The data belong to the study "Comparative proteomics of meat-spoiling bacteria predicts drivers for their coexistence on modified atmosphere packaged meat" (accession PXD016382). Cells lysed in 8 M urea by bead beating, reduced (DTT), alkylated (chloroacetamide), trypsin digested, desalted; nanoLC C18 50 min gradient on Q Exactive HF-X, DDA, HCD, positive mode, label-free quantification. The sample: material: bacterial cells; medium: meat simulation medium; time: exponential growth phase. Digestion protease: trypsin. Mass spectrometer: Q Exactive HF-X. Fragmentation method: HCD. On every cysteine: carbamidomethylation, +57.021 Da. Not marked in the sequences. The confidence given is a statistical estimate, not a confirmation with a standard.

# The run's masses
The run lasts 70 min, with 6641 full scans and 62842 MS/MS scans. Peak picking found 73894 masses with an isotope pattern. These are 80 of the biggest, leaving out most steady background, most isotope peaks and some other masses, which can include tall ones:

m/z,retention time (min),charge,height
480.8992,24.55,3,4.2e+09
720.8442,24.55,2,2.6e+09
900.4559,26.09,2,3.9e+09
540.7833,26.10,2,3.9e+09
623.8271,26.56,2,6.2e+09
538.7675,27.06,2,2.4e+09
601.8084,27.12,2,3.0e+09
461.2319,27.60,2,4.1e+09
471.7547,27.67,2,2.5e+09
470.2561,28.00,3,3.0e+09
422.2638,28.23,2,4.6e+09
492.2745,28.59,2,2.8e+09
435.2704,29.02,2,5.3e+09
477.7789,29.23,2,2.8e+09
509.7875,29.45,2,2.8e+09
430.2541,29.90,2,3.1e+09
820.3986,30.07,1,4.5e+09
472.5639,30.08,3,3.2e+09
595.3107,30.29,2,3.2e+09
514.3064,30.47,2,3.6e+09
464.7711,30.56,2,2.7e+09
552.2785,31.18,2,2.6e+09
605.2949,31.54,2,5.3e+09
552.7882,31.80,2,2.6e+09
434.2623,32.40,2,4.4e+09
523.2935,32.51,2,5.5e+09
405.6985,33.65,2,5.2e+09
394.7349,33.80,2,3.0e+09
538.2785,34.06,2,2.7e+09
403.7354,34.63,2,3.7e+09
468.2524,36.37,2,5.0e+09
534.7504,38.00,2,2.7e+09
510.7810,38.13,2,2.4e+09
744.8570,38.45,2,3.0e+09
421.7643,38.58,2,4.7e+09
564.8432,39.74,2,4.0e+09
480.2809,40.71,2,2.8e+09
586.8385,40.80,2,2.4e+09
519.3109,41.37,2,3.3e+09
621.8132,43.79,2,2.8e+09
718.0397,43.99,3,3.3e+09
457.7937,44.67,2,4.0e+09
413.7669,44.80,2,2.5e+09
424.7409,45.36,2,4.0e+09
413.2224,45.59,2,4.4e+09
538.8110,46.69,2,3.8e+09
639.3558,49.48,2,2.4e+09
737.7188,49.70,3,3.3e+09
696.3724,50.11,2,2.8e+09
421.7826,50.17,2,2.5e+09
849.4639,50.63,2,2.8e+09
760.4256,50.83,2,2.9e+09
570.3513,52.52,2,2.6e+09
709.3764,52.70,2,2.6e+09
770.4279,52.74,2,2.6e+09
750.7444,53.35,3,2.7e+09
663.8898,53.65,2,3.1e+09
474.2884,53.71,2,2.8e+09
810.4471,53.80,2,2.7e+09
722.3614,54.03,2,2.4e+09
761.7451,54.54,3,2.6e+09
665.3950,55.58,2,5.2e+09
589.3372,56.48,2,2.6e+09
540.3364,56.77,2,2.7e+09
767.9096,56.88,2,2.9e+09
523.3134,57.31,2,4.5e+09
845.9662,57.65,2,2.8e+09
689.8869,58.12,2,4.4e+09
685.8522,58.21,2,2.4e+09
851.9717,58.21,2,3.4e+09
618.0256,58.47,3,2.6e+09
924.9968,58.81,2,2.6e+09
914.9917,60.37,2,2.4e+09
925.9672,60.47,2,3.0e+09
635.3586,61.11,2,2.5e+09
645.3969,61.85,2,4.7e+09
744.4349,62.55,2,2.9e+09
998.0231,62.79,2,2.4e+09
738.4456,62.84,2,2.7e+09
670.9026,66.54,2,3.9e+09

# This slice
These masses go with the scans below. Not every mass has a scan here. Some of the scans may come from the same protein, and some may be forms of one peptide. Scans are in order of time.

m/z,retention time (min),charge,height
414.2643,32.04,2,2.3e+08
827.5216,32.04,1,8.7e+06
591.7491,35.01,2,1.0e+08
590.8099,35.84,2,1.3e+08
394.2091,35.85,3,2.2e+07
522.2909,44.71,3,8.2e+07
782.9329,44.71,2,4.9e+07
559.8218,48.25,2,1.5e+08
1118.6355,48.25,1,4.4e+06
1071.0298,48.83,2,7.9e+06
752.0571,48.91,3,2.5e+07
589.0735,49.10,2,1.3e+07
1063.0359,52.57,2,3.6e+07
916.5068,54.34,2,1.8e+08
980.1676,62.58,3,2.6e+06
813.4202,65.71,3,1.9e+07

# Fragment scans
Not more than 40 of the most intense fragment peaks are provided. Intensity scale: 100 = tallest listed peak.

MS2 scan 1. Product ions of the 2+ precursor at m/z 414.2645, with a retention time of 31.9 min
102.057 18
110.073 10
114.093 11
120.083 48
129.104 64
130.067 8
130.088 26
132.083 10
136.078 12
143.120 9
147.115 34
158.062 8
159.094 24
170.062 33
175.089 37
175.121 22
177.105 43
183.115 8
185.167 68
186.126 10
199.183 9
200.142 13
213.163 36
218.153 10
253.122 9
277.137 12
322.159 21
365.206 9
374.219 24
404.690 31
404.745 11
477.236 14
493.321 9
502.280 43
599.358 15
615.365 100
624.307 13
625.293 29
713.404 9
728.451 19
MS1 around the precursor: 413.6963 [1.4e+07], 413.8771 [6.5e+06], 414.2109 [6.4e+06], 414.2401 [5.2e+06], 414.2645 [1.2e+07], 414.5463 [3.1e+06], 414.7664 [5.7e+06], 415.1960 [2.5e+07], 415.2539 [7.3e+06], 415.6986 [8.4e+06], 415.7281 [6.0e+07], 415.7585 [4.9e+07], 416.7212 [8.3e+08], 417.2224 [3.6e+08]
First choice: VLLQAQR
Match probability: 0.99
Fragment matches:
102.057 18 ?
110.073 10 ?
114.093 11 ?
120.083 48 ?
129.104 64 ?
130.067 8 ?
130.088 26 ?
132.083 10 ?
136.078 12 ?
143.120 9 ?
147.115 34 ?
158.062 8 ?
159.094 24 ?
170.062 33 ?
175.089 37 ?
175.121 22 y1
177.105 43 ?
183.115 8 ?
185.167 68 a2
186.126 10 ?
199.183 9 ?
200.142 13 ?
213.163 36 b2
218.153 10 ?
253.122 9 ?
277.137 12 ?
322.159 21 ?
365.206 9 ?
374.219 24 y3
404.690 31 ?
404.745 11 ?
477.236 14 ?
493.321 9 ?
502.280 43 y4
599.358 15 ?
615.365 100 y5
624.307 13 ?
625.293 29 ?
713.404 9 ?
728.451 19 y6

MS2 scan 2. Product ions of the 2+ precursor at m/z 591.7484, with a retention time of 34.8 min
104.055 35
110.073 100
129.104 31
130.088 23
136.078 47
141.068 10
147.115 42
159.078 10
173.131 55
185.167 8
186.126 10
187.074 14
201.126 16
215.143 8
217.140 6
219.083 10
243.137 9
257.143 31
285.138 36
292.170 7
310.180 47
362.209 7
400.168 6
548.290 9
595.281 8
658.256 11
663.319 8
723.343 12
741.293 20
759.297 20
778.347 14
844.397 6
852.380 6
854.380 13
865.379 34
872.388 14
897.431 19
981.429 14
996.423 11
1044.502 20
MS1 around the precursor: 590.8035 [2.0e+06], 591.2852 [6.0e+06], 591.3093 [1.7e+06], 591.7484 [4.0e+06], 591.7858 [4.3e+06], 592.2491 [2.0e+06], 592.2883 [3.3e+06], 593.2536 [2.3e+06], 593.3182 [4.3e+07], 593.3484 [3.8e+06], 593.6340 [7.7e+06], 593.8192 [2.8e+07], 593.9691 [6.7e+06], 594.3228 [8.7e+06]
First choice: ADMSDDWNTK
Match probability: 0.99
Fragment matches:
104.055 35 imm M
110.073 100 ?
129.104 31 y1-18
130.088 23 y1-17
136.078 47 ?
141.068 10 ?
147.115 42 y1
159.078 10 a2
173.131 55 ?
185.167 8 ?
186.126 10 ?
187.074 14 b2
201.126 16 ?
215.143 8 ?
217.140 6 ?
219.083 10 ?
243.137 9 ?
257.143 31 ?
285.138 36 ?
292.170 7 ?
310.180 47 ?
362.209 7 y3
400.168 6 ?
548.290 9 y4
595.281 8 ?
658.256 11 ?
663.319 8 y5
723.343 12 ?
741.293 20 ?
759.297 20 ?
778.347 14 y6
844.397 6 ?
852.380 6 ?
854.380 13 ?
865.379 34 y7
872.388 14 ?
897.431 19 ?
981.429 14 ?
996.423 11 y8
1044.502 20 ?
Probably mixed in: HFDEETIYK/2 at m/z 591.29, with 285.138 b2; 310.180 y2; 400.168 b3; 658.256 b5; 872.388 b7; 897.431 y7; 1044.502 y8

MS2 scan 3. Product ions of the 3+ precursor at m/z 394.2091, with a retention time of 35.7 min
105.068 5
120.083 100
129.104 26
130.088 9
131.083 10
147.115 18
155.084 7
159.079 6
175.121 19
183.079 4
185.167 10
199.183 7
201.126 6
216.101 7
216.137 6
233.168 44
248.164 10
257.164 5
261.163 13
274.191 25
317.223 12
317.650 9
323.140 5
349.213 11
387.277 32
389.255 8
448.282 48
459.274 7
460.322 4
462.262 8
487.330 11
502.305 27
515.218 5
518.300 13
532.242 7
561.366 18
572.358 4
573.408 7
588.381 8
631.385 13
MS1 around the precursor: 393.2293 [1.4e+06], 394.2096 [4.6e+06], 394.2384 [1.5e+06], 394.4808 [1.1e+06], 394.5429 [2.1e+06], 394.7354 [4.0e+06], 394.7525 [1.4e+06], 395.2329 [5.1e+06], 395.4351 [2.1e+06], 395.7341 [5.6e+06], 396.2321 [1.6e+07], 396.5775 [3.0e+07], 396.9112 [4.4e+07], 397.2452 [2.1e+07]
First choice: SKDSNFDIVR
Match probability: 0.99
Fragment matches:
105.068 5 ?
120.083 100 imm F
129.104 26 ?
130.088 9 ?
131.083 10 ?
147.115 18 ?
155.084 7 ?
159.079 6 ?
175.121 19 y1
183.079 4 ?
185.167 10 ?
199.183 7 ?
201.126 6 ?
216.101 7 ?
216.137 6 b2
233.168 44 ?
248.164 10 ?
257.164 5 y2-17
261.163 13 ?
274.191 25 y2
317.223 12 ?
317.650 9 ?
323.140 5 ?
349.213 11 ?
387.277 32 y3
389.255 8 ?
448.282 48 ?
459.274 7 ?
460.322 4 ?
462.262 8 ?
487.330 11 ?
502.305 27 y4
515.218 5 b5-17
518.300 13 ?
532.242 7 b5
561.366 18 ?
572.358 4 ?
573.408 7 ?
588.381 8 ?
631.385 13 ?

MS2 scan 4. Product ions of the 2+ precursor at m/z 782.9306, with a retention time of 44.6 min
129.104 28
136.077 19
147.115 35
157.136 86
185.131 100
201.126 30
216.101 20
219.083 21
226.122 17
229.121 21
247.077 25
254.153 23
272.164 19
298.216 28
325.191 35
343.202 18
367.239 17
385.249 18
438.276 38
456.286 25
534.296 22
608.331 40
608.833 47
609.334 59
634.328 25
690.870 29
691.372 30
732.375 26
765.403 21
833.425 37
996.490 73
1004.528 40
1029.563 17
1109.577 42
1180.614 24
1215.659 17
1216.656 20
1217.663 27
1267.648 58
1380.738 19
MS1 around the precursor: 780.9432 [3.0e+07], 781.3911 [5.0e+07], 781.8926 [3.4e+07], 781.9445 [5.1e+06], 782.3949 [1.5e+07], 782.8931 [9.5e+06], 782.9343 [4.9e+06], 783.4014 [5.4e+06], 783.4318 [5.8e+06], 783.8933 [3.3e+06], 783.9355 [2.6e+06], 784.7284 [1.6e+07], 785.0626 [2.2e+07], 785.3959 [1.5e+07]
First choice: AIISAIYTHEGYVK
Match probability: 0.99
Fragment matches:
129.104 28 y1-18
136.077 19 imm Y
147.115 35 y1
157.136 86 a2
185.131 100 b2
201.126 30 internal IS
216.101 20 ?
219.083 21 ?
226.122 17 ?
229.121 21 ?
247.077 25 ?
254.153 23 internal ISA-18
272.164 19 internal ISA
298.216 28 b3
325.191 35 ?
343.202 18 ?
367.239 17 b4-18
385.249 18 b4
438.276 38 b5-18
456.286 25 b5
534.296 22 ?
608.331 40 ?
608.833 47 ?
609.334 59 ?
634.328 25 y11^2+
690.870 29 y12^2+
691.372 30 y12^2+ M+1
732.375 26 y6
765.403 21 ?
833.425 37 y7
996.490 73 y8
1004.528 40 ?
1029.563 17 ?
1109.577 42 y9
1180.614 24 y10
1215.659 17 ?
1216.656 20 ?
1217.663 27 ?
1267.648 58 y11
1380.738 19 y12

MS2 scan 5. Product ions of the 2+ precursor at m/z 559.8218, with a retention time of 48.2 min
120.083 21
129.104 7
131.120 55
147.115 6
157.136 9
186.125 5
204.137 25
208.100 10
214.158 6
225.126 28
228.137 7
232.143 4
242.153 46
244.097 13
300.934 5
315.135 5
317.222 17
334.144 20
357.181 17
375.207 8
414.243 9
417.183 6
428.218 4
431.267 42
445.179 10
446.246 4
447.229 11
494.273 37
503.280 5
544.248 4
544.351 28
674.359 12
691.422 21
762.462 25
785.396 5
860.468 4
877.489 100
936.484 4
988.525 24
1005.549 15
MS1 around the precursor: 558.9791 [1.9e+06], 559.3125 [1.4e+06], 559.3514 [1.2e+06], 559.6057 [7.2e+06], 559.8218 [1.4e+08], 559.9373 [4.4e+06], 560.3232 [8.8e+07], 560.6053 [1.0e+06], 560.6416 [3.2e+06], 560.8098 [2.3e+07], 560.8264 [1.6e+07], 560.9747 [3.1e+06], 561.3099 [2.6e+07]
First choice: IQDAFINIGK
Match probability: 0.99
Fragment matches:
120.083 21 imm F
129.104 7 y1-18
131.120 55 ?
147.115 6 y1
157.136 9 ?
186.125 5 y2-18
204.137 25 y2
208.100 10 ?
214.158 6 a2
225.126 28 b2-17
228.137 7 internal IN
232.143 4 ?
242.153 46 b2
244.097 13 internal QD
300.934 5 ?
315.135 5 internal QDA
317.222 17 y3
334.144 20 internal DAF
357.181 17 b3
375.207 8 internal FIN
414.243 9 y4-17
417.183 6 ?
428.218 4 b4
431.267 42 y4
445.179 10 ?
446.246 4 internal AFIN
447.229 11 internal DAFI
494.273 37 y9-18^2+
503.280 5 y9^2+
544.248 4 ?
544.351 28 y5
674.359 12 ?
691.422 21 y6
762.462 25 y7
785.396 5 b7-17
860.468 4 y8-17
877.489 100 y8
936.484 4 ?
988.525 24 y9-17
1005.549 15 y9

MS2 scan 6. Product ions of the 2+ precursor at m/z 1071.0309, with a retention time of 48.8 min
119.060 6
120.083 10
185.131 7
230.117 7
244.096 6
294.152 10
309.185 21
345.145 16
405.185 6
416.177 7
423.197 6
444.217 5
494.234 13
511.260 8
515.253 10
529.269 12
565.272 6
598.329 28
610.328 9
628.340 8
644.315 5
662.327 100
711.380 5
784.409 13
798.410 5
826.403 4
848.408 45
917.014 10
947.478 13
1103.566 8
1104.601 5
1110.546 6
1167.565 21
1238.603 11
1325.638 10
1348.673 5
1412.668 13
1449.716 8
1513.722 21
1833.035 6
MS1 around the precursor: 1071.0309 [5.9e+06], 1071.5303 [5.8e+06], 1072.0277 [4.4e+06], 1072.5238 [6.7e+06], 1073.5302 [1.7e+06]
First choice: IATQDVTSSAGYVWPAAEM(+15.99)K
Match probability: 0.99
Fragment matches:
119.060 6 ?
120.083 10 ?
185.131 7 b2
230.117 7 internal TQ
244.096 6 internal QD
294.152 10 y2
309.185 21 ?
345.145 16 internal TQD
405.185 6 y3-18
416.177 7 ?
423.197 6 y3
444.217 5 internal TQDV
494.234 13 y4
511.260 8 b5-18
515.253 10 ?
529.269 12 b5
565.272 6 y5
598.329 28 y6-64
610.328 9 b6-18
628.340 8 b6
644.315 5 y6-18
662.327 100 y6
711.380 5 b7-18
784.409 13 y7-64
798.410 5 b8-18
826.403 4 ?
848.408 45 y7
917.014 10 ?
947.478 13 y8
1103.566 8 y10-64
1104.601 5 ?
1110.546 6 y9
1167.565 21 y10
1238.603 11 y11
1325.638 10 y12
1348.673 5 y13-64
1412.668 13 y13
1449.716 8 y14-64
1513.722 21 y14
1833.035 6 ?

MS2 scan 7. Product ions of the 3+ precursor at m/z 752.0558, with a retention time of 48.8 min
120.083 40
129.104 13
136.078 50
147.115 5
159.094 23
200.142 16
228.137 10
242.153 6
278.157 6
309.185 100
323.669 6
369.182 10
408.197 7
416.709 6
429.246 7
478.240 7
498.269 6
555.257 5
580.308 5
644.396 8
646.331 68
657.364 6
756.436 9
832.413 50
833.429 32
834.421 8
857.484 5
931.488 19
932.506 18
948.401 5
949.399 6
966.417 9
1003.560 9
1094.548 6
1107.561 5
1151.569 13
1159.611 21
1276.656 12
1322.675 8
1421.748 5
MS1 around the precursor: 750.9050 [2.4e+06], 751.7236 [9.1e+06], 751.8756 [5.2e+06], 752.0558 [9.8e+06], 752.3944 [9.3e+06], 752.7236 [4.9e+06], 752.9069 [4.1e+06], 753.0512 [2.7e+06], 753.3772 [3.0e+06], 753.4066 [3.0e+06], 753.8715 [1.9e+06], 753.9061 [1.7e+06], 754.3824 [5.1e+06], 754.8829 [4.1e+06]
First choice: KIATQDVTSSAGYVWPAAEMK isolated at M+1
Match probability: 0.99
Fragment matches:
120.083 40 ?
129.104 13 y1-18
136.078 50 imm Y
147.115 5 y1
159.094 23 imm W
200.142 16 ?
228.137 10 ?
242.153 6 ?
278.157 6 y2
309.185 100 ?
323.669 6 y6^2+
369.182 10 internal PAAE
408.197 7 y7-17^2+
416.709 6 y7^2+
429.246 7 b8^2+
478.240 7 y4
498.269 6 ?
555.257 5 ?
580.308 5 b12^2+
644.396 8 ?
646.331 68 y6
657.364 6 b6
756.436 9 b7
832.413 50 y7
833.429 32 ?
834.421 8 ?
857.484 5 b8
931.488 19 y8
932.506 18 ?
948.401 5 ?
949.399 6 ?
966.417 9 ?
1003.560 9 ?
1094.548 6 y9
1107.561 5 ?
1151.569 13 y10
1159.611 21 b12
1276.656 12 ?
1322.675 8 b13
1421.748 5 b14

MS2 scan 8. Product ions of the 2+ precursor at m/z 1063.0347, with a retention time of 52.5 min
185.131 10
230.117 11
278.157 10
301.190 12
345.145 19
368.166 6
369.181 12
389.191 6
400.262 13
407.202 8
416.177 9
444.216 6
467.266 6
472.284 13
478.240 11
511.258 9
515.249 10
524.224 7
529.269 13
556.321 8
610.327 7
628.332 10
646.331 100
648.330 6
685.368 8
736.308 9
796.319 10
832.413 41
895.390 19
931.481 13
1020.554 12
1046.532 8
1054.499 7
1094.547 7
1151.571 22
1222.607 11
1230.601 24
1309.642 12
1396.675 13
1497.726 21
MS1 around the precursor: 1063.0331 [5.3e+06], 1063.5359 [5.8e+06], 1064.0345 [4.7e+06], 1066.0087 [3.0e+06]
Against scan 6, the neutral mass is about 15.99 Da lighter. Recurring here: scan 6's b2, b5 and b6. Moved by the same mass: scan 6's y2 to 278.157, y3 to 407.202, y4 to 478.240, y6 to 646.331, y7 to 832.413.
First choice: IATQDVTSSAGYVWPAAEMK
Match probability: 0.99
Fragment matches:
185.131 10 b2
230.117 11 internal TQ
278.157 10 y2
301.190 12 ?
345.145 19 internal TQD
368.166 6 ?
369.181 12 internal PAAE
389.191 6 y3-18
400.262 13 ?
407.202 8 y3
416.177 9 ?
444.216 6 internal TQDV
467.266 6 ?
472.284 13 ?
478.240 11 y4
511.258 9 b5-18
515.249 10 ?
524.224 7 ?
529.269 13 b5
556.321 8 ?
610.327 7 b6-18
628.332 10 b6
646.331 100 y6
648.330 6 ?
685.368 8 ?
736.308 9 ?
796.319 10 ?
832.413 41 y7
895.390 19 ?
931.481 13 y8
1020.554 12 ?
1046.532 8 ?
1054.499 7 ?
1094.547 7 y9
1151.571 22 y10
1222.607 11 y11
1230.601 24 ?
1309.642 12 y12
1396.675 13 y13
1497.726 21 y14

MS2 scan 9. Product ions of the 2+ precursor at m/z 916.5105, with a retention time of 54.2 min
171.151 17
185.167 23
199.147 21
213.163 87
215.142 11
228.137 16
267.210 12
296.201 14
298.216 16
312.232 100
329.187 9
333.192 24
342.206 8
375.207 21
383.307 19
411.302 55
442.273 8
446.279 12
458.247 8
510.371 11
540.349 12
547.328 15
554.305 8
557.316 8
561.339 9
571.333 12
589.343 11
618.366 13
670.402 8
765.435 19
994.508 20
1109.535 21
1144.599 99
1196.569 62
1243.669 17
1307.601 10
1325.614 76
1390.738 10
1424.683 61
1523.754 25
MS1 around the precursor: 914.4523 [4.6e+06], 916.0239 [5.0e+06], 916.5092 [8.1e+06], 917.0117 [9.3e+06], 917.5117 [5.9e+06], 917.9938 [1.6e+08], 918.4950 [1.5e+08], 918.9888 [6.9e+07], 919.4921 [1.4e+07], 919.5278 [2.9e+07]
First choice: LTVQFVPSQAAETLEAK
Match probability: 0.90
Fragment matches:
171.151 17 ?
185.167 23 ?
199.147 21 ?
213.163 87 ?
215.142 11 b2
228.137 16 ?
267.210 12 ?
296.201 14 b3-18
298.216 16 ?
312.232 100 ?
329.187 9 y3-18
333.192 24 ?
342.206 8 ?
375.207 21 ?
383.307 19 ?
411.302 55 ?
442.273 8 b4
446.279 12 ?
458.247 8 ?
510.371 11 ?
540.349 12 ?
547.328 15 ?
554.305 8 ?
557.316 8 ?
561.339 9 ?
571.333 12 b5-18
589.343 11 b5
618.366 13 ?
670.402 8 b6-18
765.435 19 ?
994.508 20 ?
1109.535 21 ?
1144.599 99 y11
1196.569 62 ?
1243.669 17 y12
1307.601 10 ?
1325.614 76 ?
1390.738 10 y13
1424.683 61 ?
1523.754 25 ?

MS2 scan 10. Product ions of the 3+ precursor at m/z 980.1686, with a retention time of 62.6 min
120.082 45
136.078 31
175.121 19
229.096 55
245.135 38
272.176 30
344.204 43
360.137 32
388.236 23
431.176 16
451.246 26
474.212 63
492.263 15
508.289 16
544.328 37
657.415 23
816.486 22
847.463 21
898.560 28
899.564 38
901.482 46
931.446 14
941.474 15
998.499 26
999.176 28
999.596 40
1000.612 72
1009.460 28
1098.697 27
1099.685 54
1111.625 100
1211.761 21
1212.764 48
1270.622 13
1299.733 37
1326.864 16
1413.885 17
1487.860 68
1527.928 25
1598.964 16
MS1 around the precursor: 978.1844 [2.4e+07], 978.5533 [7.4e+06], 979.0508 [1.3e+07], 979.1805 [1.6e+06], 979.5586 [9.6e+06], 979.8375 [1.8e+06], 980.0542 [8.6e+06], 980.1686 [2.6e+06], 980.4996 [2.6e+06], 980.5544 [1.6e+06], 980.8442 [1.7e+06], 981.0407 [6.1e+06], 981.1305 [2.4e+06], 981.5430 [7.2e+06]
First choice: DVPTIFDEVEPM(+15.99)YTTAPIPNDTVTVR isolated at M+2
Match probability: 0.45
Fragment matches:
120.082 45 imm F
136.078 31 imm Y
175.121 19 y1
229.096 55 ?
245.135 38 ?
272.176 30 ?
344.204 43 ?
360.137 32 ?
388.236 23 ?
431.176 16 ?
451.246 26 y8^2+
474.212 63 ?
492.263 15 ?
508.289 16 ?
544.328 37 ?
657.415 23 ?
816.486 22 ?
847.463 21 ?
898.560 28 ?
899.564 38 ?
901.482 46 y8
931.446 14 ?
941.474 15 ?
998.499 26 b9-18
999.176 28 ?
999.596 40 ?
1000.612 72 ?
1009.460 28 ?
1098.697 27 ?
1099.685 54 ?
1111.625 100 y10
1211.761 21 ?
1212.764 48 ?
1270.622 13 ?
1299.733 37 ?
1326.864 16 ?
1413.885 17 ?
1487.860 68 ?
1527.928 25 ?
1598.964 16 ?

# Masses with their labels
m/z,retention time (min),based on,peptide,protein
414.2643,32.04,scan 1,VLLQAQR,Phosphate/phosphite/phosphonate ABC transporter substrate-binding protein (A0AAW9JT57)
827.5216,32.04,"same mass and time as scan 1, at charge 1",VLLQAQR,Phosphate/phosphite/phosphonate ABC transporter substrate-binding protein (A0AAW9JT57)
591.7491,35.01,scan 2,ADMSDDWNTK,Phosphate/phosphite/phosphonate ABC transporter substrate-binding protein (A0AAW9JT57)
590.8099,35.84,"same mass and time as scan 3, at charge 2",SKDSNFDIVR,Phosphate/phosphite/phosphonate ABC transporter substrate-binding protein (A0AAW9JT57)
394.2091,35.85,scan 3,SKDSNFDIVR,Phosphate/phosphite/phosphonate ABC transporter substrate-binding protein (A0AAW9JT57)
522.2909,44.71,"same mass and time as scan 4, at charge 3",AIISAIYTHEGYVK,Phosphate/phosphite/phosphonate ABC transporter substrate-binding protein (A0AAW9JT57)
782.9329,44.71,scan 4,AIISAIYTHEGYVK,Phosphate/phosphite/phosphonate ABC transporter substrate-binding protein (A0AAW9JT57)
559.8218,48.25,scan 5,IQDAFINIGK,Phosphate/phosphite/phosphonate ABC transporter substrate-binding protein (A0AAW9JT57)
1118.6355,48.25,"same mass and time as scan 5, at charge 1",IQDAFINIGK,Phosphate/phosphite/phosphonate ABC transporter substrate-binding protein (A0AAW9JT57)
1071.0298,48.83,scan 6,IATQDVTSSAGYVWPAAEM(+15.99)K,Phosphate/phosphite/phosphonate ABC transporter substrate-binding protein (A0AAW9JT57)
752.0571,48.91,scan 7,KIATQDVTSSAGYVWPAAEMK isolated at M+1,Phosphate/phosphite/phosphonate ABC transporter substrate-binding protein (A0AAW9JT57)
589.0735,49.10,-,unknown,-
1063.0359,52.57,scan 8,IATQDVTSSAGYVWPAAEMK,Phosphate/phosphite/phosphonate ABC transporter substrate-binding protein (A0AAW9JT57)
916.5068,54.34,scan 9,LTVQFVPSQAAETLEAK,Phosphate/phosphite/phosphonate ABC transporter substrate-binding protein (A0AAW9JT57)
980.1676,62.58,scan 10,DVPTIFDEVEPM(+15.99)YTTAPIPNDTVTVR isolated at M+2 (only a guess),"Phosphate/phosphite/phosphonate ABC transporter substrate-binding protein (A0AAW9JT57), if the peptide is right"
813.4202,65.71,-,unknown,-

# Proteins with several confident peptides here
- Scans 1, 2, 3, 4, 5, 6, 7, 8 and 9: 8 peptides of Phosphate/phosphite/phosphonate ABC transporter substrate-binding protein (RAK27_07230, A0AAW9JT57). These scans cover residues 41-57, 114-120, 160-180, 253-272 and 278-301 of its 309 residues. Scan 10 may belong here too.